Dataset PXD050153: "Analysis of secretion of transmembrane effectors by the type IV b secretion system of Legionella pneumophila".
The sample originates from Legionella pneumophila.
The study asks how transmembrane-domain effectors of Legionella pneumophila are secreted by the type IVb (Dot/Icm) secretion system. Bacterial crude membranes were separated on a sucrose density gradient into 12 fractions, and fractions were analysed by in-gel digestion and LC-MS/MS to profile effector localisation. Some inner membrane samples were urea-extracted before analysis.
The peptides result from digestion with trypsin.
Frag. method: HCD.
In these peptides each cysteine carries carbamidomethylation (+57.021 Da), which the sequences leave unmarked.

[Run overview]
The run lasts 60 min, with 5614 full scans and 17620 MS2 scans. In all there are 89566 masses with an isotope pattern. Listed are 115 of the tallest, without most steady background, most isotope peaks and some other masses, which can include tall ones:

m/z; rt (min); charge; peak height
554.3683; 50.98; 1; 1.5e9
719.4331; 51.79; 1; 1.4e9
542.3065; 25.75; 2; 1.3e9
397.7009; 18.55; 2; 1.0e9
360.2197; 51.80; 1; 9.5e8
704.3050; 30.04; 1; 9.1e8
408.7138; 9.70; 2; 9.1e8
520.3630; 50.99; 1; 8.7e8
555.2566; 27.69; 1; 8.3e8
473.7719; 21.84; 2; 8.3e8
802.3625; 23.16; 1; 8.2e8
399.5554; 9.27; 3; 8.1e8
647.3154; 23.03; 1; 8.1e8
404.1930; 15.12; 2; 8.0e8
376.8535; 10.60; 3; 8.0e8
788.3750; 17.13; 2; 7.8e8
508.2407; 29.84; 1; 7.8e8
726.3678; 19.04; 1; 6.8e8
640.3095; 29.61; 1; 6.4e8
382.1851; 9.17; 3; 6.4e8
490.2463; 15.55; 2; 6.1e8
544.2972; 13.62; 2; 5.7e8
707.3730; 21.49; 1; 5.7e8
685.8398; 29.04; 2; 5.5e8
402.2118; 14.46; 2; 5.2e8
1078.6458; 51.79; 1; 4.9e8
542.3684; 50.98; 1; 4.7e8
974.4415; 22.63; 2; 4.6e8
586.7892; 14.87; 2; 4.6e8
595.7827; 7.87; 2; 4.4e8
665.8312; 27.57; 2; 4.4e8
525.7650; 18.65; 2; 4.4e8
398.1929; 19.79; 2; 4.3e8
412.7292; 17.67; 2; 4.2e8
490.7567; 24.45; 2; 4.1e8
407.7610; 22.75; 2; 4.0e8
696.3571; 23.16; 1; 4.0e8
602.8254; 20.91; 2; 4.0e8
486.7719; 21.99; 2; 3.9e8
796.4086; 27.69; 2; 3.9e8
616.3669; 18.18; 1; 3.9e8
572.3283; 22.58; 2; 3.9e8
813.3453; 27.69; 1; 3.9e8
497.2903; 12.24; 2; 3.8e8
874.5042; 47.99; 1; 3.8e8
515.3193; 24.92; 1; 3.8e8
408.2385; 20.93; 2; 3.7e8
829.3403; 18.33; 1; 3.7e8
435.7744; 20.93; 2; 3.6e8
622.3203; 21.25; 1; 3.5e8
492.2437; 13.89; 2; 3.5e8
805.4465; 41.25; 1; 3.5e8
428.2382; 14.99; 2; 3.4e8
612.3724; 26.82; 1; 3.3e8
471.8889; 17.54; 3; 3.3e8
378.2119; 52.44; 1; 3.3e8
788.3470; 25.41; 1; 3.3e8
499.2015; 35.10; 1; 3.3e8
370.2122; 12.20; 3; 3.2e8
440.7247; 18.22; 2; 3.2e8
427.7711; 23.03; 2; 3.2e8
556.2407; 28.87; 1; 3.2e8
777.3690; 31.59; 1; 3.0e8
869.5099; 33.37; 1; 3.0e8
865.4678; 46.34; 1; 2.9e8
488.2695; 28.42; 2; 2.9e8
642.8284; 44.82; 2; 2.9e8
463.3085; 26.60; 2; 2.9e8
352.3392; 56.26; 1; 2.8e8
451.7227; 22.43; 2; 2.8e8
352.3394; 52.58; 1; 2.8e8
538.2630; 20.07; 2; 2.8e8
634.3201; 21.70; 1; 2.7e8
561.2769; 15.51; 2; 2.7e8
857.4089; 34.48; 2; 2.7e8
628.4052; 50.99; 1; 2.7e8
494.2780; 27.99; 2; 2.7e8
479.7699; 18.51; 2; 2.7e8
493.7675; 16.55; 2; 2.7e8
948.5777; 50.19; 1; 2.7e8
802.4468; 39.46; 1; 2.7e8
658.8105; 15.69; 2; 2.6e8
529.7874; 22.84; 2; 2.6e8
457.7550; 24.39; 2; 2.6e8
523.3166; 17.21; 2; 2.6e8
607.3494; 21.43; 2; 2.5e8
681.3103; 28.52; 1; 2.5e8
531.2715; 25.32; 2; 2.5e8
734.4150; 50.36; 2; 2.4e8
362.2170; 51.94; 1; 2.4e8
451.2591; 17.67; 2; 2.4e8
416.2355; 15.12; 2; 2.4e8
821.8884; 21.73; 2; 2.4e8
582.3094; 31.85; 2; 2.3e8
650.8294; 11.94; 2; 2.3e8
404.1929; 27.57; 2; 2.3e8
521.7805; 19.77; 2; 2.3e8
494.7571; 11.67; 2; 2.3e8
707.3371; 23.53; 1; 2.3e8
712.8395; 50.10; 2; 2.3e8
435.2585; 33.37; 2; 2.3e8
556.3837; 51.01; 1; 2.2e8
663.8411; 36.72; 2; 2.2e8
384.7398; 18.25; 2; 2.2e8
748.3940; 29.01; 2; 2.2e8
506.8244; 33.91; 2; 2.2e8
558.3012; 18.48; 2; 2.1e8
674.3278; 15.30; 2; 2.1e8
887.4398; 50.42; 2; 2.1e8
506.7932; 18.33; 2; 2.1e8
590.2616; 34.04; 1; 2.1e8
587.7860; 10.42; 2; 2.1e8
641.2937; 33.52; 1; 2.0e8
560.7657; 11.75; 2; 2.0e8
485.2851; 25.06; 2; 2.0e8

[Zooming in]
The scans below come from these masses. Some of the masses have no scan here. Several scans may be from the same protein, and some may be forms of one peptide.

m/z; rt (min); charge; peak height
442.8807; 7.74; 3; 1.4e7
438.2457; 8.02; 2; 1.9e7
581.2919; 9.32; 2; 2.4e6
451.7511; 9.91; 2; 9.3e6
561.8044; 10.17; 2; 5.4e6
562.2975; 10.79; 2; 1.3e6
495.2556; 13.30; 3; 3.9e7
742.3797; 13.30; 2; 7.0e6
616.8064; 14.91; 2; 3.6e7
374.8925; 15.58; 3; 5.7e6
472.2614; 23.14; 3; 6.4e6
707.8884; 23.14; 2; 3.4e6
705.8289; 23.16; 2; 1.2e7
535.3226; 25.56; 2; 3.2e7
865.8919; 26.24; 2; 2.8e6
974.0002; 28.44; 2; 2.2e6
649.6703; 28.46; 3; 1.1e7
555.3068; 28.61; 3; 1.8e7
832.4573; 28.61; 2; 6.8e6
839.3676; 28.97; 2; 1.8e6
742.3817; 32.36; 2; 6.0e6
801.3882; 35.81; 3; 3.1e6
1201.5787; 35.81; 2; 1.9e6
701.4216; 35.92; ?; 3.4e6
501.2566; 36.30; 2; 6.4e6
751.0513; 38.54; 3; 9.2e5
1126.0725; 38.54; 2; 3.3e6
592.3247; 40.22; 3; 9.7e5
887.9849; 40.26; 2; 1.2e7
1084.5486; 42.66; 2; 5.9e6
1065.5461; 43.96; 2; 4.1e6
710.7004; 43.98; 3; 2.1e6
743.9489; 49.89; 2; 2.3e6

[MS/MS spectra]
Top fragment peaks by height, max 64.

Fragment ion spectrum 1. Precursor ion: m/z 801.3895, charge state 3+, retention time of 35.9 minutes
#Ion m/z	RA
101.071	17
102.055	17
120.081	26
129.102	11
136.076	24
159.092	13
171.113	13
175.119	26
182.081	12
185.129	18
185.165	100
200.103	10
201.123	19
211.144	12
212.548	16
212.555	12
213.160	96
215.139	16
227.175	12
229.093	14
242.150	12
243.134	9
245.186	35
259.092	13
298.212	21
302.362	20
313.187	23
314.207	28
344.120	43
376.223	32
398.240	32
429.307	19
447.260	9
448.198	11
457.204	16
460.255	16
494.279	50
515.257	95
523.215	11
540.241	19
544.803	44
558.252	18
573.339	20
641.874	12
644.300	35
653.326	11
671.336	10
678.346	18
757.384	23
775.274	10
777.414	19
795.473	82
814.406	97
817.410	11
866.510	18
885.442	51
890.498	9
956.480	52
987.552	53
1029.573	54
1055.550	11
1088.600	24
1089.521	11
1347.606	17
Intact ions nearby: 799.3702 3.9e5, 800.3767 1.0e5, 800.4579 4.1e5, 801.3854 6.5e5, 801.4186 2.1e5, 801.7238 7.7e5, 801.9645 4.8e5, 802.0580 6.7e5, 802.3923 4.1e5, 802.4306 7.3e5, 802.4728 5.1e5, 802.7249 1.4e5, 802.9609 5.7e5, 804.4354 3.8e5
Labelled peaks: y1 +R (175.12), y4 +PQD (515.26), y5 +E (644.30), y6 +L (757.38), y7 +G (814.41), y8 +A (885.44), y9 +A (956.48), y10 +V (1055.55), b2 +IA (185.13), b3 +Q (313.19), b4 +F (460.26), b5 +L (573.34), b7 +DE (817.41), b10 +SGQ (1089.52), b12 +EE (1347.61), b6-NH3 (671.34), int. AAG (200.10), int. VAA (242.15), immonium Q (101.07), immonium E (102.06), immonium F (120.08)
Putative peptide: IAQFLDESGQEEVAAGLEPQDR [99%]

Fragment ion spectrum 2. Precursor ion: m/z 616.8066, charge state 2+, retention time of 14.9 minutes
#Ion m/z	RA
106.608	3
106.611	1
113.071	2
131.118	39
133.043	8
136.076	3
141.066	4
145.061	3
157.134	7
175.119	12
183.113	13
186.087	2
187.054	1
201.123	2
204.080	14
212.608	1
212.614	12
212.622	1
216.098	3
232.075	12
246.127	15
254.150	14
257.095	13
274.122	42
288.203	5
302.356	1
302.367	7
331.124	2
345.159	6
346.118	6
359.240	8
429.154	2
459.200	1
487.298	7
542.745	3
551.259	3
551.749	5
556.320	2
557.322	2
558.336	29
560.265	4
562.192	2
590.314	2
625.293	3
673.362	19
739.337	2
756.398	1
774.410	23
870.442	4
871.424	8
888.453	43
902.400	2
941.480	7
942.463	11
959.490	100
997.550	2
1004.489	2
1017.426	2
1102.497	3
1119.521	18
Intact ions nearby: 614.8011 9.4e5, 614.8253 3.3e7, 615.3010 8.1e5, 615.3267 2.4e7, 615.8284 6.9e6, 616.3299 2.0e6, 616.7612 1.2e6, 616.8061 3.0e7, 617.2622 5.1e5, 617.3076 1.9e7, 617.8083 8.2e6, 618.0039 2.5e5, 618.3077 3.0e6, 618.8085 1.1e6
Labelled peaks: y1 +R (175.12), y2 +L (288.20), y3 +A (359.24), y4 +Q (487.30), y5 +A (558.34), y6 +D (673.36), y7 +T (774.41), y8 +N (888.45), y9 +A (959.49), y10 +C (1119.52), y10++ (560.27), b2 +IC (274.12), b3 +A (345.16), b4 +N (459.20), y7-H2O (756.40), y8-H2O (870.44), y8-NH3 (871.42), y9-H2O (941.48), y9-NH3 (942.46), y10-NH3 (1102.50), y10-H2O++ (551.26), y10-NH3++ (551.75), a2 (246.13), int. AN (186.09), int. CA-CO (204.08), int. NT (216.10), int. CA (232.08), int. NTD (331.12), int. CAN (346.12), immonium C(cam) (133.04)
Putative peptide: ICANTDAQALR [99%]

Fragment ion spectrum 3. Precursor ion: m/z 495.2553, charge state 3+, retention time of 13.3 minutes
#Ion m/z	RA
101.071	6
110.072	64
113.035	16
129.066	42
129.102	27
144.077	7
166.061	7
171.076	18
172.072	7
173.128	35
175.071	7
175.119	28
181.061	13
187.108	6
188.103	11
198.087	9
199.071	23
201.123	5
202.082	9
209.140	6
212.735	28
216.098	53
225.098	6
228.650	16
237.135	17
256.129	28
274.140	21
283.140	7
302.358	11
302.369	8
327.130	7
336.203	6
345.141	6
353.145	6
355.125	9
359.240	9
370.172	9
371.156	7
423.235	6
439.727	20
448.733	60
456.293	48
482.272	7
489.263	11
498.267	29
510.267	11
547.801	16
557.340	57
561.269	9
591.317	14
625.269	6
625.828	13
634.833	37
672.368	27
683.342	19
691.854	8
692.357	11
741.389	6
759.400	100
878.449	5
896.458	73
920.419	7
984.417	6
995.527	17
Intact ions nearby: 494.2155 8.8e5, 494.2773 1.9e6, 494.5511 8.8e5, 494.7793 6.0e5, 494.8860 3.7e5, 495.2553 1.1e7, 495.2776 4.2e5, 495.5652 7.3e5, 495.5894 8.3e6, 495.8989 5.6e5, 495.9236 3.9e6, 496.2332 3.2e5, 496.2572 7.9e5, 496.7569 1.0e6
Labelled peaks: y1 +R (175.12), y3 +AI (359.24), y4 +P (456.29), y4++ (228.65), y5 +T (557.34), y6 +D (672.37), y7 +S (759.40), y8 +H (896.46), y8++ (448.73), y9 +V (995.53), y9++ (498.27), y10++ +V (547.80), y11++ +S (591.32), y12++ +S (634.83), y13++ +N (691.85), b2 +TN (216.10), y7-H2O (741.39), y8-H2O (878.45), y8-H2O++ (439.73), y9-H2O++ (489.26), y12-H2O++ (625.83), y13-NH3++ (683.34), b2-H2O (198.09), b2-NH3 (199.07), a2 (188.10), int. SS (175.07), int. SV (187.11), int. NS (202.08), int. VH-CO (209.14), int. HS (225.10), int. VH (237.14), int. SSV-H2O (256.13), int. SSV (274.14), int. VVH (336.20), int. SVVH (423.24), immonium H (110.07), y13++ M+1 (692.36)
Putative peptide: TNSSVVHSDTPAIR [99%]

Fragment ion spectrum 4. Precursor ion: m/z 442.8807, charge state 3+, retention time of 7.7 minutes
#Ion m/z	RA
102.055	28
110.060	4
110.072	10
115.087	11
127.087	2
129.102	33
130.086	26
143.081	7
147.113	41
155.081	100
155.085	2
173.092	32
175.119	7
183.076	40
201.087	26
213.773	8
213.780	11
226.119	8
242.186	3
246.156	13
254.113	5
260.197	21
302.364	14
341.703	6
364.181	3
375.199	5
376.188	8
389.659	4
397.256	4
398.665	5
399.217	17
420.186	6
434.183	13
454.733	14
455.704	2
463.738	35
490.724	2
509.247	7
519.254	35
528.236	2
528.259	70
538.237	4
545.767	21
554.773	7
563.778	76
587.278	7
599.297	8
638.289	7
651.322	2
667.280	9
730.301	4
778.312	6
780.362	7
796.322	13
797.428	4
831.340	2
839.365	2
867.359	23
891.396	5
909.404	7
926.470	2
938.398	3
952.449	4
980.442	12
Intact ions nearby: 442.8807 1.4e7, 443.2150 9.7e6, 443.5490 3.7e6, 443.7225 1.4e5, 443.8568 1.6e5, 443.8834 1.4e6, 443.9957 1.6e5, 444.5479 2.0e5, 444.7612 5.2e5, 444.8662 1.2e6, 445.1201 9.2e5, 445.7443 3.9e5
Labelled peaks: y1 +K (147.11), y2 +I (260.20), y3 +H (397.26), y5++ +RE (341.70), y6 +D (797.43), y6++ (399.22), y7 +E (926.47), y7++ (463.74), y8++ +E (528.26), y9++ +A (563.78), y9+++ (376.19), y10++ +A (599.30), b2 +EA (201.09), y1-H2O (129.10), y1-NH3 (130.09), y2-H2O (242.19), y7-H2O++ (454.73), y8-H2O++ (519.25), y9-H2O++ (554.77), b2-H2O (183.08), b3-H2O (254.11), a1 (102.06), a2 (173.09), int. AA-CO (115.09), int. AA (143.08), int. DREH (538.24), immonium H (110.07)
Putative peptide: EAAEEDREHIK [99%]

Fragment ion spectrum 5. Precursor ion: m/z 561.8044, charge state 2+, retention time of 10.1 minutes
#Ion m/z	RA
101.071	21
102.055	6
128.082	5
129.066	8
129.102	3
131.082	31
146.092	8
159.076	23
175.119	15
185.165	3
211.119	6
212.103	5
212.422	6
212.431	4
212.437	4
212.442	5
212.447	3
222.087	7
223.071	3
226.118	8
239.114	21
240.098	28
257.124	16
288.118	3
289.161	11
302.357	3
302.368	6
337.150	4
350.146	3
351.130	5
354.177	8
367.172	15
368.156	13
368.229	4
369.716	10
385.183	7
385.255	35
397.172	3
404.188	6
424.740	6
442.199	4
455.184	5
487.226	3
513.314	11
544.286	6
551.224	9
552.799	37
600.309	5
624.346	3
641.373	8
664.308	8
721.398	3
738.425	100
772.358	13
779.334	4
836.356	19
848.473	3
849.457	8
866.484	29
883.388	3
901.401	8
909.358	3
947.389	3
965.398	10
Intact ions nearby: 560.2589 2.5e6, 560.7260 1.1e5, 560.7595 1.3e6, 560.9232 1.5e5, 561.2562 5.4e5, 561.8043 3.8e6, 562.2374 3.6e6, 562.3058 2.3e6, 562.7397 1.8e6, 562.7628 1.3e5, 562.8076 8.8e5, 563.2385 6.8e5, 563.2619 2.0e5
Labelled peaks: y1 +R (175.12), y3 +PL (385.26), y4 +Q (513.31), y5 +Q (641.37), y6 +P (738.43), y6++ (369.72), y7 +Q (866.48), b2 +QQ (257.12), b3 +Q (385.18), y3-NH3 (368.23), y5-NH3 (624.35), y6-NH3 (721.40), y7-NH3 (849.46), b2-H2O (239.11), b2-NH3 (240.10), b3-H2O (367.17), b3-NH3 (368.16), a1 (101.07), precursor-H2O++ (552.80), int. QP (226.12), int. QQP (354.18)
Putative peptide: QQQPQQPLR [99%]

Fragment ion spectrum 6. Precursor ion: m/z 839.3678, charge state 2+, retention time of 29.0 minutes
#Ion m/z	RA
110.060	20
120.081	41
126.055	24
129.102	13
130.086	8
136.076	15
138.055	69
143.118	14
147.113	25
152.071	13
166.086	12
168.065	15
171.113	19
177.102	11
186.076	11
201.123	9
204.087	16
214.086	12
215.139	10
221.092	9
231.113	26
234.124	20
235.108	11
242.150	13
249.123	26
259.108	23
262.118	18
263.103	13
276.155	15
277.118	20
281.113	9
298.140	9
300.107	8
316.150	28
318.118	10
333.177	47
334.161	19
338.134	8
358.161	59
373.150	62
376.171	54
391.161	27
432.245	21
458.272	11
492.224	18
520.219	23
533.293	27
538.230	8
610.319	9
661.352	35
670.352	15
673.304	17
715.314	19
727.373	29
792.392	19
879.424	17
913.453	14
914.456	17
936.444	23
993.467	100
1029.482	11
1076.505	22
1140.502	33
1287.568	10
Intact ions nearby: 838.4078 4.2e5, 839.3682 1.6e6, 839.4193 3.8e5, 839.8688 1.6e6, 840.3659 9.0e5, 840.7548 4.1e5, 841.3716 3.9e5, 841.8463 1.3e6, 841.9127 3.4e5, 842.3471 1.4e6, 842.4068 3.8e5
Labelled peaks: y1 +K (147.11), y2 +E (276.16), y3 +G (333.18), y4 +V (432.25), y5 +T (533.29), y7 +GA (661.35), y8 +M (792.39), y9 +S (879.42), y10 +G (936.44), y11 +G (993.47), y12 +M(+15.99) (1140.50), y13 +F (1287.57), b2 +EF (277.12), b3 +N (391.16), b4 +F (538.23), y1-H2O (129.10), y1-NH3 (130.09), y3-NH3 (316.15), y12-CH4SO (1076.51), b2-H2O (259.11), b3-H2O (373.15), b4-H2O (520.22), a2 (249.12), int. TV (201.12), int. FN-CO (234.12), int. FN (262.12), immonium F (120.08)
Putative peptide: EFNFM(+15.99)GGSMGATVGEK [99%]

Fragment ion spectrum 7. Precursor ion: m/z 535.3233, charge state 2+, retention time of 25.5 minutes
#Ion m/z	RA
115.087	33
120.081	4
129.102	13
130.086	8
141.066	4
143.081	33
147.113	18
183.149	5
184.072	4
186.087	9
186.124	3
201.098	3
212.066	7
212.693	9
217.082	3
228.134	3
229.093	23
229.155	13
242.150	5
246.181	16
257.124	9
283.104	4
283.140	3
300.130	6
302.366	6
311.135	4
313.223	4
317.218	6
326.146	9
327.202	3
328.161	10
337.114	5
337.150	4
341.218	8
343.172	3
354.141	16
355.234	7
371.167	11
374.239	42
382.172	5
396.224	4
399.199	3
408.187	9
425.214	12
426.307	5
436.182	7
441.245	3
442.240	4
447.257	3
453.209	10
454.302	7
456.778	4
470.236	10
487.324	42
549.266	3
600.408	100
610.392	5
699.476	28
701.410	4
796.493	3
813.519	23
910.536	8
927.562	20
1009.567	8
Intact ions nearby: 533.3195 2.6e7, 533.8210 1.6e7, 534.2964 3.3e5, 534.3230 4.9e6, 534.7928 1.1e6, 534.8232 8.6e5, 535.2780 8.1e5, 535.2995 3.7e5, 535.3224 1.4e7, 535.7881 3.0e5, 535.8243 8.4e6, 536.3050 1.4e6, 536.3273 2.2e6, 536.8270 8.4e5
Labelled peaks: y1 +K (147.11), y2 +V (246.18), y3 +A (317.22), y4 +G (374.24), y5 +L (487.32), y6 +L (600.41), y7 +V (699.48), y8 +N (813.52), y9 +N (927.56), b2 +AA (143.08), b3 +N (257.12), b4 +N (371.17), b5 +V (470.24), y1-H2O (129.10), y1-NH3 (130.09), y2-NH3 (229.16), y8-NH3 (796.49), y9-NH3 (910.54), b4-NH3 (354.14), b5-NH3 (453.21), a2 (115.09), a4 (343.17), a5 (442.24), int. AN (186.09), int. NN-CO (201.10), int. GAV (228.13), int. NN (229.09), int. LGA (242.15), int. ANN (300.13), int. NVL (327.20), int. NNV (328.16), int. LGAV (341.22), int. LLGA (355.23), int. ANNV (399.20), int. NNVL (441.25)
Putative peptide: AANNVLLGAVK [99%]

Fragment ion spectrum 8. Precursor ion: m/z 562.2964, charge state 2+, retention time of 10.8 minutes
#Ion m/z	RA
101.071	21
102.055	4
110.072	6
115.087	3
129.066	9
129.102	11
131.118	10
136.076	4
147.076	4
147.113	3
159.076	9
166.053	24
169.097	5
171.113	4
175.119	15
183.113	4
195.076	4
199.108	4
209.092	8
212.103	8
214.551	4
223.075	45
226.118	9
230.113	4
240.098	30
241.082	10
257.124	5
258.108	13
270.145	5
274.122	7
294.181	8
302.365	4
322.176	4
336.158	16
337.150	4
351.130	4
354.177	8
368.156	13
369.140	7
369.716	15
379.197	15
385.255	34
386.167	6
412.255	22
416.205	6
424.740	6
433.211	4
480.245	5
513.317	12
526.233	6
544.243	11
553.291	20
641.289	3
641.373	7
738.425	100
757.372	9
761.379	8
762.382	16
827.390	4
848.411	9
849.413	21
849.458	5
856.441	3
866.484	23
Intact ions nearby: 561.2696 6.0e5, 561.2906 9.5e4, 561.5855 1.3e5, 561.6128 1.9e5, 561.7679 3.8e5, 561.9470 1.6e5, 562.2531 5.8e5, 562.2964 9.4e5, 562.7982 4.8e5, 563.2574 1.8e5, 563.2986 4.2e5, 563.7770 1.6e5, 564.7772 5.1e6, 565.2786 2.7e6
Relative to scan 5, this peptide measures about 0.98 Da heavier. Recurring here: that scan's y1, y3, y4, y5, y6, y6++ and y7. Shifted by that mass: that scan's b2 to 258.11, b3 to 386.17.
Labelled peaks: y1 +R (175.12), y3 +PL (385.26), y4 +Q (513.32), y5 +Q (641.37), y6 +P (738.43), y6++ (369.72), y7 +Q (866.48), b2 +QQ(+0.98) (258.11), b3 +Q (386.17), y7-NH3 (849.46), b2-H2O (240.10), b2-NH3 (241.08), b3-H2O (368.16), b3-NH3 (369.14), a1 (101.07), a2 (230.11), precursor-H2O++ (553.29), int. QP (226.12), int. QQ (257.12), int. QPQ (354.18)
Putative peptide: QQ(+0.98)QPQQPLR [70%]; else Q(+0.98)QQPQQPLR [30%]

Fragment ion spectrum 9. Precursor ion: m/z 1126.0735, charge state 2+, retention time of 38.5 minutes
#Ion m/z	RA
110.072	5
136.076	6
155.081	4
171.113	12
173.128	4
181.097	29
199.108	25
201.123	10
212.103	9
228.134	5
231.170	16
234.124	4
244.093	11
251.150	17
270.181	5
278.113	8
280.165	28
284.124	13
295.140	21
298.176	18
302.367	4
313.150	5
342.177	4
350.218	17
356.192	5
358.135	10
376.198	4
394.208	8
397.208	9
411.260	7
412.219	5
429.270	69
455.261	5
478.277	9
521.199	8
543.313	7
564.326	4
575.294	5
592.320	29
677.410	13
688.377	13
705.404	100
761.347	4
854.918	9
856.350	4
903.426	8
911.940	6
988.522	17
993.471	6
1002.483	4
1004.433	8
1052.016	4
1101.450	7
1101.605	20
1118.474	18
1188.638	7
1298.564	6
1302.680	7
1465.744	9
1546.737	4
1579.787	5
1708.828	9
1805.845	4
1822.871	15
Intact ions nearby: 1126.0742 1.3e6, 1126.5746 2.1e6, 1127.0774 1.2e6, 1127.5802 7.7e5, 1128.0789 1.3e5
Labelled peaks: y2 +VL (231.17), y4 +PT (429.27), y5 +N (543.31), y14 (1546.74), b2 +IH (251.15), b3 +V (350.22), b4 +Q (478.28), b5 +N (592.32), b6 +L (705.40), b9 +PGE (988.52), b10 +L (1101.61), b11 +S (1188.64), b12 +N (1302.68), b13 +Y (1465.74), b14 +N (1579.79), b15 +E (1708.83), b15++ (854.92), b16 +N (1822.87), b16++ (911.94), y4-H2O (411.26), b5-NH3 (575.29), b6-NH3 (688.38), b16-NH3 (1805.85), b16-NH3++ (903.43), b18-NH3++ (1002.48), b19-NH3++ (1052.02), a5 (564.33), a6 (677.41), int. PG (155.08), int. PT-CO (171.11), int. LS-CO (173.13), int. PT-H2O (181.10), int. PT (199.11), int. LS (201.12), int. NP (212.10), int. VQ (228.13), int. NE (244.09), int. NY (278.11), int. PTV-H2O (280.17), int. PGE (284.12), int. NPT-H2O (295.14), int. PTV (298.18), int. NPT (313.15), int. VQN (342.18), int. QNL (356.19), int. NEN (358.14), int. LPGE (397.21), int. NPTV (412.22), int. VQNL (455.26), int. NYNE (521.20), immonium H (110.07), immonium Y (136.08)
Putative peptide: IHVQNLPGELSNYNENPTVL [99%]

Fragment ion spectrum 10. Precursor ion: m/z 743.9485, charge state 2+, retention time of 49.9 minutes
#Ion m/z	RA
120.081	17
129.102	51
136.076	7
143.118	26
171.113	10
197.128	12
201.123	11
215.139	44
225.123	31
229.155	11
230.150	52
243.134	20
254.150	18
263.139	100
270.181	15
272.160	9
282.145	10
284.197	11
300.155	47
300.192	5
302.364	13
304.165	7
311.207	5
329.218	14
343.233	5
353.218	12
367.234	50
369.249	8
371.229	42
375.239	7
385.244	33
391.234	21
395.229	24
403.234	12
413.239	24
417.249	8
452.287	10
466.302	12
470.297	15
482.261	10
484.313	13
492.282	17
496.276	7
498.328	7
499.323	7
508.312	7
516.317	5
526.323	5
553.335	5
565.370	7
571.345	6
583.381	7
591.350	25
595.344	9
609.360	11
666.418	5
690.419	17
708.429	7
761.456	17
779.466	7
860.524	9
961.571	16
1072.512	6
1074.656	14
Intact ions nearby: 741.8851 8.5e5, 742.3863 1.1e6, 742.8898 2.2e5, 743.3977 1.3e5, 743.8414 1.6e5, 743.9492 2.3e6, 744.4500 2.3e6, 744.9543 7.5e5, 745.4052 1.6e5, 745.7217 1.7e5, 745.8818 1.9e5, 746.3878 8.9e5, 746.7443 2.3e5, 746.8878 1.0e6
Labelled peaks: y2 +PF (263.14), y3 +K (391.23), y4 +T (492.28), y5 +V (591.35), y6 +V (690.42), y7 +A (761.46), y8 +V (860.52), y9 +T (961.57), y10 +L (1074.66), b2 +EL (243.13), b3 +G (300.16), b4 +I (413.24), b5 +L (526.32), b2-H2O (225.12), b3-H2O (282.15), b4-H2O (395.23), b5-H2O (508.31), b6-H2O (609.36), b7-H2O (708.43), b8-H2O (779.47), a2 (215.14), a3 (272.16), a4 (385.24), a5 (498.33), int. LG-CO (143.12), int. LG (171.11), int. TV (201.12), int. TK (230.15), int. VAV (270.18), int. LGI (284.20), int. VVT (300.19), int. VTK-H2O (311.21), int. VTK (329.22), int. VAVV (369.25), int. TVAV (371.23), immonium F (120.08)
Putative peptide: ELGILTVAVVTKPF [99%]

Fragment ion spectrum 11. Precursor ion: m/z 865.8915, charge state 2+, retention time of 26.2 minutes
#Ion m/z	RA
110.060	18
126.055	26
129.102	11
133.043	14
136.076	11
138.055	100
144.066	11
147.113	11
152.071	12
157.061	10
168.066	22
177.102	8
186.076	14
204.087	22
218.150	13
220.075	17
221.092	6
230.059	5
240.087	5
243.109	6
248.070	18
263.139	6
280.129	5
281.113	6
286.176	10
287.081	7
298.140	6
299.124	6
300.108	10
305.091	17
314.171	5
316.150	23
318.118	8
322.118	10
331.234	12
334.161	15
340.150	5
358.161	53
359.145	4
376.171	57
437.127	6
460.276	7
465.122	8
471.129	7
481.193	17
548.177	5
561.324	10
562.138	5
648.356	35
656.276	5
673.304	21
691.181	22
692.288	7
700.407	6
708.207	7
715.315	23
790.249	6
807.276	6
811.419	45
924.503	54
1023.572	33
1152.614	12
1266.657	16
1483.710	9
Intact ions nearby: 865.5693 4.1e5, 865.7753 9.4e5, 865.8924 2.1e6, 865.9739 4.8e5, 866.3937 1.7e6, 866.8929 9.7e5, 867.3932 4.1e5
Labelled peaks: y1 +K (147.11), y2 +A (218.15), y3 +L (331.23), y4 +E (460.28), y5 +T (561.32), y6 +S (648.36), y7 +Y (811.42), y8 +L (924.50), y9 +V (1023.57), y10 +E (1152.61), y11 +N (1266.66), y13 +GC (1483.71), b2 +CS (248.07), b3 +G (305.09), b4 +C (465.12), b6 +NE (708.21), b7 +V (807.28), y1-H2O (129.10), b2-H2O (230.06), b3-H2O (287.08), b5-NH3 (562.14), b6-NH3 (691.18), b7-NH3 (790.25), a1 (133.04), a2 (220.08), a4 (437.13), int. ELA (314.17), int. YSTE (481.19), immonium Y (136.08)
Putative peptide: CSGCNEVLYSTELAK [99%]

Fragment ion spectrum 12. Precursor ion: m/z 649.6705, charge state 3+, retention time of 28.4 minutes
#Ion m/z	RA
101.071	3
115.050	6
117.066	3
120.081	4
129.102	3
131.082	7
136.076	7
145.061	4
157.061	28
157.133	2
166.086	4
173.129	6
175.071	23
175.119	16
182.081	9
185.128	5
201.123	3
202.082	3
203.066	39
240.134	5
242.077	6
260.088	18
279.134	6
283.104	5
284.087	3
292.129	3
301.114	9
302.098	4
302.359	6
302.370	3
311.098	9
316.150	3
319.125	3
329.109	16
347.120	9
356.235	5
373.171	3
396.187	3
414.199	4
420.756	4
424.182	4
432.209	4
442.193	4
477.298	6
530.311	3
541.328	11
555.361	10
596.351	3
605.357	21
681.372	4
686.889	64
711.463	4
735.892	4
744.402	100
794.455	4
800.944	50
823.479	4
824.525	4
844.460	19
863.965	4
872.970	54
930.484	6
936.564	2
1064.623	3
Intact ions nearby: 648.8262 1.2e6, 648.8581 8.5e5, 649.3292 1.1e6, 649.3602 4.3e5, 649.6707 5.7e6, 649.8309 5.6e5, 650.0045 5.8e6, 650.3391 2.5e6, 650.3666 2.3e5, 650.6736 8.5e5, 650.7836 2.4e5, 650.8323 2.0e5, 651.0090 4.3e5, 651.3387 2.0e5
Labelled peaks: y1 +R (175.12), y5 (555.36), y6 +R (711.46), y6++ (356.24), y7++ +E (420.76), y8++ +L (477.30), y9++ +Q (541.33), y10++ +Q (605.36), y11++ +Y (686.89), y12++ +D (744.40), y13++ +L (800.94), y14++ +S (844.46), y15++ +G (872.97), y16++ +D (930.48), b2 +SD (203.07), b3 +G (260.09), b4 +S (347.12), y7-NH3 (823.48), y8-NH3 (936.56), y9-NH3 (1064.62), y10-H2O++ (596.35), y12-NH3++ (735.89), y15-H2O++ (863.97), b3-H2O (242.08), b4-H2O (329.11), b5-H2O (442.19), a2 (175.07), a4 (319.13), int. GS-CO (117.07), int. GS (145.06), int. SL-CO (173.13), int. SL (201.12), int. YQ (292.13), int. SLD (316.15), int. DGSL (373.17), immonium Q (101.07), immonium Y (136.08)
Putative peptide: SDGSLDYQQLERPAVIR [99%]

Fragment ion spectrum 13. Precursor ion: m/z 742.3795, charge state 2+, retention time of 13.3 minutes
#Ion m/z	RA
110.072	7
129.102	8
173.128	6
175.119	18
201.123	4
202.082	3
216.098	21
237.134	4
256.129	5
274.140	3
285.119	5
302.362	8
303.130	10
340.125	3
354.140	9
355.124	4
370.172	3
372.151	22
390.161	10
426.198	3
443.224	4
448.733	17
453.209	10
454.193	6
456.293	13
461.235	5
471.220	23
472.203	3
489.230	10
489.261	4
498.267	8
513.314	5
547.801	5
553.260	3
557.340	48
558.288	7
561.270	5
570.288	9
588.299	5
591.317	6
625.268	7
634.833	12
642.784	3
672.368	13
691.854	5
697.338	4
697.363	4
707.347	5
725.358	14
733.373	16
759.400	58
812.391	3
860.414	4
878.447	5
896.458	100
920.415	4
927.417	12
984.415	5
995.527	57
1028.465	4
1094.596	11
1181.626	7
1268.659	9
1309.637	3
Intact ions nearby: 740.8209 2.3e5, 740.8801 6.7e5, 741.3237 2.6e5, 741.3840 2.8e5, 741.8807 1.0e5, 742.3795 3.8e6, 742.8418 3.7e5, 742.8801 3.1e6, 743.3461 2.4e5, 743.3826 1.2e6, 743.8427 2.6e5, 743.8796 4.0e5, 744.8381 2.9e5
Same neutral mass as scan 3, in a different charge state and at about the same time. Shared peaks include scan 3's y8, y8++, y9, y9++, y10++, y11++, y12++ and y13++.
Labelled peaks: y1 +R (175.12), y4 +PAI (456.29), y5 +T (557.34), y6 +D (672.37), y7 +S (759.40), y8 +H (896.46), y8++ (448.73), y9 +V (995.53), y9++ (498.27), y10 +V (1094.60), y10++ (547.80), y11 +S (1181.63), y11++ (591.32), y12 +S (1268.66), y12++ (634.83), y13++ +N (691.85), b2 +TN (216.10), b3 +S (303.13), b4 +S (390.16), b5 +V (489.23), b6 +V (588.30), b7 +H (725.36), b8 +S (812.39), b9 +D (927.42), b10 +T (1028.47), b13 +PAI (1309.64), y8-H2O (878.45), y9-H2O++ (489.26), b3-H2O (285.12), b4-H2O (372.15), b5-H2O (471.22), b5-NH3 (472.20), b6-H2O (570.29), b7-H2O (707.35), a5 (461.24), a7 (697.36), precursor-H2O++ (733.37), int. NS (202.08), int. VH (237.13), int. SSV-H2O (256.13), int. SSV (274.14), int. HSD (340.13), immonium H (110.07)
Putative peptide: TNSSVVHSDTPAIR [99%]

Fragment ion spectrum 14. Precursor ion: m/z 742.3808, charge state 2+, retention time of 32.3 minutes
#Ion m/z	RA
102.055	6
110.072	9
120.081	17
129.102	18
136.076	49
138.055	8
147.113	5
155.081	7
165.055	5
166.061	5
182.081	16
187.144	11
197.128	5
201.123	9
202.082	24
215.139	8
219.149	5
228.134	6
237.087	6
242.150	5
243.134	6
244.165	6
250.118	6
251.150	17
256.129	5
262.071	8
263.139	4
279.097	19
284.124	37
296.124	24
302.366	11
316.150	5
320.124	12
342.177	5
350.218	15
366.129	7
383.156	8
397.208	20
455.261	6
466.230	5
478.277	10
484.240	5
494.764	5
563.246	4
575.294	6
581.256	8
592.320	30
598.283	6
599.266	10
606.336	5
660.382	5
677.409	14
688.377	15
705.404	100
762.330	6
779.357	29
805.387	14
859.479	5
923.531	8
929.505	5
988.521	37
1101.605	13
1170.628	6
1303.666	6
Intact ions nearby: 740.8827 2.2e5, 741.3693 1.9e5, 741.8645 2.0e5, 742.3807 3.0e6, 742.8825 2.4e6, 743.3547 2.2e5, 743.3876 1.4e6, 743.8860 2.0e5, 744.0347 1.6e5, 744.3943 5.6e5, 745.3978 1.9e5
Against scan 9, this peptide measures about 767.39 Da lighter. The peaks in common include scan 9's b2, b3, b4, b5, b6, b9 and b10. Shifted by that mass: that scan's y14 to 779.36 (y7 here).
Labelled peaks: y1 +Y (182.08), y2 +N (296.12), y3 +S (383.16), y7 (779.36), b2 +IH (251.15), b3 +V (350.22), b4 +Q (478.28), b5 +N (592.32), b6 +L (705.40), b8 +PG (859.48), b9 +E (988.52), b9++ (494.76), b10 +L (1101.61), y2-NH3 (279.10), y3-NH3 (366.13), y7-NH3 (762.33), b5-NH3 (575.29), b6-NH3 (688.38), b11-H2O (1170.63), a6 (677.41), int. PG (155.08), int. LS (201.12), int. SN (202.08), int. EL-CO (215.14), int. VQ (228.13), int. EL (243.13), int. PGE (284.12), int. VQN (342.18), int. LPGE (397.21), int. VQNL (455.26), int. PGELS (484.24), int. PGELSN (598.28), immonium E (102.06), immonium H (110.07), immonium Y (136.08)
Putative peptide: IHVQNLPGELSNY [99%]

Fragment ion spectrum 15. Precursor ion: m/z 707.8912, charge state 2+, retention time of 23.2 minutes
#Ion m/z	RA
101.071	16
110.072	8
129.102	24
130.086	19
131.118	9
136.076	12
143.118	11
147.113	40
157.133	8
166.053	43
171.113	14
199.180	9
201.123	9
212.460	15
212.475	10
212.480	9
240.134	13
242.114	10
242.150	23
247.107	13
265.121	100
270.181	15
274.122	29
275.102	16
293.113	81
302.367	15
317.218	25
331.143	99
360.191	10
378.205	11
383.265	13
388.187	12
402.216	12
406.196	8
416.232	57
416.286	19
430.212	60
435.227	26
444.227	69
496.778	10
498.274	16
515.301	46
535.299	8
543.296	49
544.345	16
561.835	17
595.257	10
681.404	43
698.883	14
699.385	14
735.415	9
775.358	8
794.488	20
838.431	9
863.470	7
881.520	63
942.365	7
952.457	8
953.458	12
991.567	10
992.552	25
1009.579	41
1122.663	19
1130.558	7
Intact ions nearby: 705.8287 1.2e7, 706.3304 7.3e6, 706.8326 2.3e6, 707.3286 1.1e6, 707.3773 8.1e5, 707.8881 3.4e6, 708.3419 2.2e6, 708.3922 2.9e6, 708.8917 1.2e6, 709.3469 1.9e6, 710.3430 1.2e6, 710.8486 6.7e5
Labelled peaks: y1 +K (147.11), y3 +GI (317.22), y4 +V (416.29), y5 +Q (544.35), y6 +H (681.40), y7 +L (794.49), y8 +S (881.52), y9 +Q (1009.58), y10 +I (1122.66), y10++ (561.84), b2 +EY (293.11), b3 +I (406.20), y1-H2O (129.10), y1-NH3 (130.09), y9-H2O (991.57), y9-NH3 (992.55), y9-NH3++ (496.78), b2-H2O (275.10), b3-H2O (388.19), a2 (265.12), a3 (378.21), precursor-H2O++ (698.88), int. GI-CO (143.12), int. GI (171.11), int. SL (201.12), int. IQ (242.15), int. VGI (270.18), immonium Q (101.07), immonium H (110.07), immonium Y (136.08), precursor-H2O++ M+1 (699.39)
Putative peptide: EYIQSLHQVGIK [99%]

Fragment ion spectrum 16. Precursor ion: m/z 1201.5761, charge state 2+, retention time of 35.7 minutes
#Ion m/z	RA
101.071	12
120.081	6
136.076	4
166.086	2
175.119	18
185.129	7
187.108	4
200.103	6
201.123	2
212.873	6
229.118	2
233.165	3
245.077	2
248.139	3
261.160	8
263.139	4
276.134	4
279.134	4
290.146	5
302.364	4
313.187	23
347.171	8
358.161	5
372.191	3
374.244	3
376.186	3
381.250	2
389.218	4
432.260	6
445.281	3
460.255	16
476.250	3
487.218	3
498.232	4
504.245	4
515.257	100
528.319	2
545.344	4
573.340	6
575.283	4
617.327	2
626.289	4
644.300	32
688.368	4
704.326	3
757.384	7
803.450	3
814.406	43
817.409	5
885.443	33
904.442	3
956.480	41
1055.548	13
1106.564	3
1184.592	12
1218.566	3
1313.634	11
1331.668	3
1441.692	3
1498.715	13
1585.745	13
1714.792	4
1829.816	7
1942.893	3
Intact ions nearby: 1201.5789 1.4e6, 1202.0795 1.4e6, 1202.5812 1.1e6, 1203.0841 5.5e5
Same neutral mass as scan 1, at another charge and at about the same time. The peaks in common include scan 1's y1, y4, y5, y6, y7, y8, y9 and y10.
Labelled peaks: y1 +R (175.12), y2 +D (290.15), y4 +PQ (515.26), y5 +E (644.30), y6 +L (757.38), y7 +G (814.41), y8 +A (885.44), y9 +A (956.48), y10 +V (1055.55), y11 +E (1184.59), y12 +E (1313.63), y13 +Q (1441.69), y14 +G (1498.72), y15 +S (1585.75), y16 +E (1714.79), y17 +D (1829.82), y18 +L (1942.89), b2 +IA (185.13), b3 +Q (313.19), b4 +F (460.26), b5 +L (573.34), b6 +D (688.37), b7 +E (817.41), b8 +S (904.44), b11 +GQE (1218.57), y4-NH3 (498.23), y5-H2O (626.29), a4 (432.26), a5 (545.34), int. AQ (200.10), int. LD-CO (201.12), int. LD (229.12), int. FL-CO (233.17), int. DE (245.08), int. QF-CO (248.14), int. FL (261.16), int. QF (276.13), int. AQF (347.17), int. LDE (358.16), int. FLD (376.19), int. QFL (389.22), int. QFLD (504.25), immonium Q (101.07), immonium F (120.08)
Putative peptide: IAQFLDESGQEEVAAGLEPQDR [99%]

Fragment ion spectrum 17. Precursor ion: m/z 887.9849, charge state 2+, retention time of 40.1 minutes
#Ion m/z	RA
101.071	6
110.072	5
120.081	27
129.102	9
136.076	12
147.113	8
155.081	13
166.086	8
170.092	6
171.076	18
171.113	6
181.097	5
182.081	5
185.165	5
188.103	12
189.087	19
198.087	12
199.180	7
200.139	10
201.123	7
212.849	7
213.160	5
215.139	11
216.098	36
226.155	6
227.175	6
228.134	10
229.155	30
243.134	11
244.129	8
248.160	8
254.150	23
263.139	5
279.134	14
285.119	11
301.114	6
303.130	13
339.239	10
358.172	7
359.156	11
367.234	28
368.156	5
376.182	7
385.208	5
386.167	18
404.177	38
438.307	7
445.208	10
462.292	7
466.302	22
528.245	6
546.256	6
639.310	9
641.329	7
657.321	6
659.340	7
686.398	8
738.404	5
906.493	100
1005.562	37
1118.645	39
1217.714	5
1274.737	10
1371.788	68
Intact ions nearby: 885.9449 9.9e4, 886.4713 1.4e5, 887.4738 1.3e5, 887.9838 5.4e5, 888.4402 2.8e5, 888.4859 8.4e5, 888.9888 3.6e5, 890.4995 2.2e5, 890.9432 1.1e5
Labelled peaks: y1 +K (147.11), y2 +T (248.16), y4 +TI (462.29), y6 +FE (738.40), y8 +PA (906.49), y9 +V (1005.56), y10 +I (1118.65), y11 +V (1217.71), y12 +G (1274.74), y13 +P (1371.79), y13++ (686.40), b2 +ST (189.09), b3 +N (303.13), b4 +T (404.18), b7 +PGV (657.32), y1-H2O (129.10), b2-H2O (171.08), b3-H2O (285.12), b4-H2O (386.17), b7-H2O (639.31), a4 (376.18), int. PG (155.08), int. VI-CO (185.17), int. TN-CO (188.10), int. TN-H2O (198.09), int. VI (213.16), int. TI (215.14), int. TN (216.10), int. PGV (254.15), int. PGVI (367.23), int. PAFE (445.21), int. PGVIV (466.30), int. PAFET (546.26), int. PAFETI (659.34), immonium F (120.08)
Putative peptide: STNTPGVIVPAFETITK [99%]

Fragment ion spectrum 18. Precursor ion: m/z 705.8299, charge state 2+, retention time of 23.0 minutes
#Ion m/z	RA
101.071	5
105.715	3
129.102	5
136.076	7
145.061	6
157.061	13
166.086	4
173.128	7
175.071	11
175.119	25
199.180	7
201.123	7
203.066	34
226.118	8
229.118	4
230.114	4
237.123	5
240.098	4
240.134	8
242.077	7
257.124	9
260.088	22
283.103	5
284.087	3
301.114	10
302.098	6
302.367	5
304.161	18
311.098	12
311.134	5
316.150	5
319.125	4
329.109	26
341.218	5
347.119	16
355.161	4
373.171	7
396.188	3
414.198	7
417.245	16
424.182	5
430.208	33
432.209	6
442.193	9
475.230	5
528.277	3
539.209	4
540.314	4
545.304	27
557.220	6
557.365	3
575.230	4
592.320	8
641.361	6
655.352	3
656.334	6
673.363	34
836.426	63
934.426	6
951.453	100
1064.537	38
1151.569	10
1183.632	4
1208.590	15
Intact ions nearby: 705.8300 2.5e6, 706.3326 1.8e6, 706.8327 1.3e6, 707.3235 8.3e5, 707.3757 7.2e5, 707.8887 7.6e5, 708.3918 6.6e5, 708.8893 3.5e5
Compared with scan 12, this peptide measures about 536.34 Da lighter. Shared peaks include scan 12's b2, b3, b4 and y1.
Labelled peaks: y1 +R (175.12), y2 +E (304.16), y3 +L (417.25), y4 +Q (545.30), y5 +Q (673.36), y6 +Y (836.43), y7 +D (951.45), y8 +L (1064.54), y9 +S (1151.57), y10 +G (1208.59), b2 +SD (203.07), b3 +G (260.09), b4 +S (347.12), b6 +LD (575.23), y4-NH3 (528.28), y5-H2O (655.35), y5-NH3 (656.33), y7-NH3 (934.43), b3-H2O (242.08), b4-H2O (329.11), b5-H2O (442.19), b6-H2O (557.22), a2 (175.07), a4 (319.13), int. GS (145.06), int. SL-CO (173.13), int. SL (201.12), int. LD (229.12), int. QQ (257.12), int. SLD (316.15), int. DGSL (373.17), immonium Q (101.07), immonium Y (136.08)
Putative peptide: SDGSLDYQQLER [99%]

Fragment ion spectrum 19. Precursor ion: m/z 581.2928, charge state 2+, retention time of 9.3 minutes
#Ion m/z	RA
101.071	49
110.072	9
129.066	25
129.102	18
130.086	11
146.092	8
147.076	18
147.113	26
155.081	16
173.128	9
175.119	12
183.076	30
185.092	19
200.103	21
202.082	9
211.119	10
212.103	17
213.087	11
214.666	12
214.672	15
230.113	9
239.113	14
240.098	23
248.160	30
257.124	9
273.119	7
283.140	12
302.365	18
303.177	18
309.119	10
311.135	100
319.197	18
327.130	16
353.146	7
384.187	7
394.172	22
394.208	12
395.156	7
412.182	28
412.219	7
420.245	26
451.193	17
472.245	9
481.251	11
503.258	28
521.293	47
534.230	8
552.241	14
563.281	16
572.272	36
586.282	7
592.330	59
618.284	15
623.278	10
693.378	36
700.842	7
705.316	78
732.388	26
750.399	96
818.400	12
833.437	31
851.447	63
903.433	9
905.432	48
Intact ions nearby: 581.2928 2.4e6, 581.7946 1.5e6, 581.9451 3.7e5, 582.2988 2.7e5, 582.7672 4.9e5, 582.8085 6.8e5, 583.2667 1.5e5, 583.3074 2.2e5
Labelled peaks: y1 +K (147.11), y2 +T (248.16), y3 +A (319.20), y4 +T (420.25), y5 +T (521.29), y6 +A (592.33), y7 +T (693.38), y8 +G (750.40), y9 +T (851.45), b2 +(-17.03)-QA (183.08), b3 +Q (311.14), b4 +T (412.18), y1-H2O (129.10), y1-NH3 (130.09), y8-H2O (732.39), y9-H2O (833.44), y10-H2O++ (481.25), b4-H2O (394.17), b4-NH3 (395.16), b5-H2O (451.19), b6-H2O (552.24), b7-H2O (623.28), a2 (155.08), a3 (283.14), a4 (384.19), int. AQ (200.10), int. QT-H2O (212.10), int. QT (230.11), immonium Q (101.07)
Putative peptide: (-17.03)-QAQTGTATTATK [99%]

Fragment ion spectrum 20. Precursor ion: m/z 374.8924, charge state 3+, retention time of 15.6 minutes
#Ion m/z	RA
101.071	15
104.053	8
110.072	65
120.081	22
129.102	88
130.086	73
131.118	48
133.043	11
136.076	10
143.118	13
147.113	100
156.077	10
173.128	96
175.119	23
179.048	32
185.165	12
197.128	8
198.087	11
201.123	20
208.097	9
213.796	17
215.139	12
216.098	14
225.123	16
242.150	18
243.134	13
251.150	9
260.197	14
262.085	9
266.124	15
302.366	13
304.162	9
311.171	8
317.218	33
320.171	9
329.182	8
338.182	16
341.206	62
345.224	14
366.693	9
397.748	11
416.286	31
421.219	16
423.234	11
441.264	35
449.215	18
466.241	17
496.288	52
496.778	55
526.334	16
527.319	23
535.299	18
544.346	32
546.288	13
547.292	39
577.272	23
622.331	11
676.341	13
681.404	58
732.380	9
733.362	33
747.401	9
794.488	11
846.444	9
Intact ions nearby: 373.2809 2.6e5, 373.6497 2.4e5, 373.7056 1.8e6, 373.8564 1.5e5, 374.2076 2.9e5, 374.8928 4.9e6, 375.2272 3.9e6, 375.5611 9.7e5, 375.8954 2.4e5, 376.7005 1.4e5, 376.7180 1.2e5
Compared with scan 15, the neutral mass is about 292.11 Da lighter. The peaks in common include scan 15's y1, y3, y4, y5, y6 and y7.
Labelled peaks: y1 +K (147.11), y2 +I (260.20), y3 +G (317.22), y4 +V (416.29), y5 +Q (544.35), y6 +H (681.40), y6++ (341.21), y7 +L (794.49), y7++ (397.75), y8++ +S (441.26), b2 +IQ (242.15), b3 +S (329.18), y1-H2O (129.10), y1-NH3 (130.09), y5-NH3 (527.32), y9-H2O++ (496.29), y9-NH3++ (496.78), b2-NH3 (225.12), b3-H2O (311.17), b8-NH3 (846.44), b8-H2O++ (423.23), int. SL-CO (173.13), int. QS-H2O (198.09), int. SL (201.12), int. QS (216.10), int. LH (251.15), int. HQ (266.12), int. SLH-H2O (320.17), int. SLH (338.18), int. QSLH (466.24), immonium Q (101.07), immonium H (110.07)
Putative peptide: IQSLHQVGIK [99%]

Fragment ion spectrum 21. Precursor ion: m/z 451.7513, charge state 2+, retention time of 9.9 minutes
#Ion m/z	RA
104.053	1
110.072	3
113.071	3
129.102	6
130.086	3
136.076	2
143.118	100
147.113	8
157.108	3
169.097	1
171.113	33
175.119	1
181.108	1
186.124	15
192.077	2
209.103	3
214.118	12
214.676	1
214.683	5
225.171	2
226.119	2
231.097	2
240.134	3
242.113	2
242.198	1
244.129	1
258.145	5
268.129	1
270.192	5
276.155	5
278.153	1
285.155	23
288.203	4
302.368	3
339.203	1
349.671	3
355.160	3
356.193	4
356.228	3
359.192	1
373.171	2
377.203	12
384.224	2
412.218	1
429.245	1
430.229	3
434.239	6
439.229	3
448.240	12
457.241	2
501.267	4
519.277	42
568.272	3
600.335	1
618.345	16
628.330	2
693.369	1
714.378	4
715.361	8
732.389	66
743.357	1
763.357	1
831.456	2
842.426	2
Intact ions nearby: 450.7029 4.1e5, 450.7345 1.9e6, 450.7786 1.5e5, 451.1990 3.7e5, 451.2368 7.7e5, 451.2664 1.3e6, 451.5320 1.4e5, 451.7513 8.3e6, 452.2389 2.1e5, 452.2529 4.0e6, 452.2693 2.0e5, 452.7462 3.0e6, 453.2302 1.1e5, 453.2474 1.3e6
Labelled peaks: y1 +K (147.11), y2 +E (276.16), y3 +T (377.20), y4 +A (448.24), y5 +A (519.28), y6 +V (618.35), y7 +N (732.39), y8 +V (831.46), b2 +AV (171.11), b3 +N (285.16), b4 +V (384.22), y1-H2O (129.10), y1-NH3 (130.09), y2-H2O (258.15), y3-H2O (359.19), y4-H2O (430.23), y5-H2O (501.27), y6-H2O (600.34), y7-H2O (714.38), y7-NH3 (715.36), b3-NH3 (268.13), a2 (143.12), a4 (356.23), int. VN-CO (186.12), int. VN (214.12), int. AAT-H2O (226.12), int. TE (231.10), int. AAT (244.13), int. NVAA (356.19), int. AATE (373.17)
Putative peptide: AVNVAATEK [99%]

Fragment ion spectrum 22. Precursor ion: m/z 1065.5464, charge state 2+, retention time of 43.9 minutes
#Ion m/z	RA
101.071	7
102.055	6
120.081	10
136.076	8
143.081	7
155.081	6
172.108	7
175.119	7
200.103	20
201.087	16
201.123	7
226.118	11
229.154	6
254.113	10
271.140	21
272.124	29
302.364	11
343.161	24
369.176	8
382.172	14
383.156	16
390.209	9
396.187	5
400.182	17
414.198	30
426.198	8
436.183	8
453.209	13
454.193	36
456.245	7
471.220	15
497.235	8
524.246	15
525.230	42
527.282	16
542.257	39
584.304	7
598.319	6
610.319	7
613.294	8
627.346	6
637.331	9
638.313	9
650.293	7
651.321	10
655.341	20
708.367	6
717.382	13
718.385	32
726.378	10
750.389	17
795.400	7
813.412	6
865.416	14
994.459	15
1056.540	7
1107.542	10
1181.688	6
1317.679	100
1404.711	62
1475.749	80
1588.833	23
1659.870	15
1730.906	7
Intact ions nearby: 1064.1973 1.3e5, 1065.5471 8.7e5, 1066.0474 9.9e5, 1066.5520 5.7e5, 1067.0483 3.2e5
Labelled peaks: y1 +R (175.12), y4 +SGA (390.21), y6 +NF (651.32), y7 +V (750.39), y8 +D (865.42), y9 +E (994.46), y10 +L (1107.54), y12 +PL (1317.68), y13 +S (1404.71), y14 +A (1475.75), y15 +I (1588.83), y16 +A (1659.87), y17 +A (1730.91), b2 +QA (200.10), b3 +A (271.14), b4 +E (400.18), b5 +A (471.22), b6 +A (542.26), b7 +I (655.34), b8 +A (726.38), b9 +S (813.41), b3-NH3 (254.11), b4-H2O (382.17), b4-NH3 (383.16), b5-H2O (453.21), b5-NH3 (454.19), b6-H2O (524.25), b6-NH3 (525.23), b7-H2O (637.33), b7-NH3 (638.31), b8-H2O (708.37), b9-H2O (795.40), a1 (101.07), a2 (172.11), a7 (627.35), precursor-H2O++ (1056.54), int. AA (143.08), int. AE (201.09), int. AAE (272.12), int. AAEA (343.16), immonium E (102.06), immonium F (120.08)
Putative peptide: QAAEAAIASPLLEDVNFSGAR [99%]

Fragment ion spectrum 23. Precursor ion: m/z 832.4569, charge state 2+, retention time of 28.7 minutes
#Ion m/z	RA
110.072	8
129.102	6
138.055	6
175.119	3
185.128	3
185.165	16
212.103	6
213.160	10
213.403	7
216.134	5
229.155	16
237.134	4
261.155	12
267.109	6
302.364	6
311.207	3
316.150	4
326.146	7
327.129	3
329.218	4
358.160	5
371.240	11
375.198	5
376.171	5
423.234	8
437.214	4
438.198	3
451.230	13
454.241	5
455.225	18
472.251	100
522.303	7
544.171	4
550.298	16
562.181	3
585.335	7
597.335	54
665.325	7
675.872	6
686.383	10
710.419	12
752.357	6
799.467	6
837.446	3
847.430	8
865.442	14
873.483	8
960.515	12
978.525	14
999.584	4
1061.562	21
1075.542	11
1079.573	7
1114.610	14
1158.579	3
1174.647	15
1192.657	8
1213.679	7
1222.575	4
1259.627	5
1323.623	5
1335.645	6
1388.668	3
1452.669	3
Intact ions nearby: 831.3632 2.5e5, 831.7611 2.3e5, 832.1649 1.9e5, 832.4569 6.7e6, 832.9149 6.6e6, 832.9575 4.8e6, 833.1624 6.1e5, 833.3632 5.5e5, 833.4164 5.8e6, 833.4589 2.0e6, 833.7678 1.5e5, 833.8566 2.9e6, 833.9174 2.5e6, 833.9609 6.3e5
Labelled peaks: y2 +NK (261.16), y3 +N (375.20), y4 +P (472.25), y5 +I (585.34), y6 +T (686.38), y7 +I (799.47), y9 +SL (999.58), y10 +D (1114.61), y11 +V (1213.68), y12++ +H (675.87), b2 +LA (185.13), b4 +EH (451.23), b5 +V (550.30), b6 +D (665.33), b7 +S (752.36), b8 +L (865.44), b9 +I (978.53), b10 +T (1079.57), b11 +I (1192.66), y1-H2O (129.10), y4-H2O (454.24), y4-NH3 (455.23), b8-H2O (847.43), b9-H2O (960.52), b10-H2O (1061.56), b11-H2O (1174.65), a4 (423.23), a5 (522.30), a8 (837.45), int. PN (212.10), int. HV (237.13), int. EH (267.11), int. DSL (316.15), int. PNN (326.15), int. AEHV (437.21), immonium H (110.07)
Putative peptide: LAEHVDSLITIPNNK [99%]
Likely also present: LVETM(+15.99)DSYIPEPVR (2+, m/z 832.92): y1 (175.12), b2 (213.16), y3 (371.24), y5 (597.34), y6 (710.42), y7 (873.48), y9 (1075.54), y10 (1222.58), y11 (1323.62), y12 (1452.67)

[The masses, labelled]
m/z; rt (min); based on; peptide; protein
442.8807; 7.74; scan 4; EAAEEDREHIK; ftsZ
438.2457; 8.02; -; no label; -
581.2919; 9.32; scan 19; (-17.03)-QAQTGTATTATK; ftsZ
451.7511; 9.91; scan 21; AVNVAATEK; accD
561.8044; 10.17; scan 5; QQQPQQPLR; ftsZ
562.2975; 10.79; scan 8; QQ(+0.98)QPQQPLR (site uncertain); ftsZ
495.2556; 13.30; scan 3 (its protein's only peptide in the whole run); TNSSVVHSDTPAIR; rpmD (rests on one peptide)
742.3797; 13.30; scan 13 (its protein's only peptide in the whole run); TNSSVVHSDTPAIR; rpmD (rests on one peptide)
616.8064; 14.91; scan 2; ICANTDAQALR; ftsZ
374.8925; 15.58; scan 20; IQSLHQVGIK; chitinase (A0AAN5PK09)
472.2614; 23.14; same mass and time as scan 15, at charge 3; EYIQSLHQVGIK; chitinase (A0AAN5PK09)
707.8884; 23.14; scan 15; EYIQSLHQVGIK; chitinase (A0AAN5PK09)
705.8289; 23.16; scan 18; SDGSLDYQQLER; ftsZ
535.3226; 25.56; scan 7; AANNVLLGAVK; ftsZ
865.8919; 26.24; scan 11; CSGCNEVLYSTELAK; accD
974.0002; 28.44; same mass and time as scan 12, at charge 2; SDGSLDYQQLERPAVIR; ftsZ
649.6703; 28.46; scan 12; SDGSLDYQQLERPAVIR; ftsZ
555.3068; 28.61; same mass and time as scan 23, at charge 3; LAEHVDSLITIPNNK; ftsZ
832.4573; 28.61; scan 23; LAEHVDSLITIPNNK; ftsZ
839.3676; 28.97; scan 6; EFNFM(+15.99)GGSMGATVGEK; accD
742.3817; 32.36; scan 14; IHVQNLPGELSNY; chitinase (A0AAN5PK09)
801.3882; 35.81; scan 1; IAQFLDESGQEEVAAGLEPQDR; accD
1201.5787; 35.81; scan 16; IAQFLDESGQEEVAAGLEPQDR; accD
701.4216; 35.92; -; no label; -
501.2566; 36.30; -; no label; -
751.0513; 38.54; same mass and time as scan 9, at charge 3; IHVQNLPGELSNYNENPTVL; chitinase (A0AAN5PK09)
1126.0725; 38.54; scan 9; IHVQNLPGELSNYNENPTVL; chitinase (A0AAN5PK09)
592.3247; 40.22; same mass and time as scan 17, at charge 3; STNTPGVIVPAFETITK; chitinase (A0AAN5PK09)
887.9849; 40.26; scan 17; STNTPGVIVPAFETITK; chitinase (A0AAN5PK09)
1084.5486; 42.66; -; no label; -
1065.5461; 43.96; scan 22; QAAEAAIASPLLEDVNFSGAR; ftsZ
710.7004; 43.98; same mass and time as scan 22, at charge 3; QAAEAAIASPLLEDVNFSGAR; ftsZ
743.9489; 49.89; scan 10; ELGILTVAVVTKPF; ftsZ

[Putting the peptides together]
- Scans 1, 6, 11, 16 and 21: 4 peptides of Acetyl-coenzyme A carboxylase carboxyl transferase subunit beta (accD, A0A129BID4). These scans cover residues 30-44, 64-85, 129-144 and 148-156 of its 294 residues.
- Scans 2, 4, 5, 7, 8, 10, 12, 18, 19, 22 and 23: 10 peptides of Cell division protein FtsZ (ftsZ, Q5ZSB0). These scans cover residues 43-53, 82-92, 125-138, 156-170, 187-197, 241-261, 325-333, 342-358 and 360-371 of its 398 residues.
- Scans 9, 14, 15, 17 and 20: 5 peptides of chitinase (JBJ86_13710, A0AAN5PK09). These scans cover residues 259-278 and 479-507 of its 783 residues.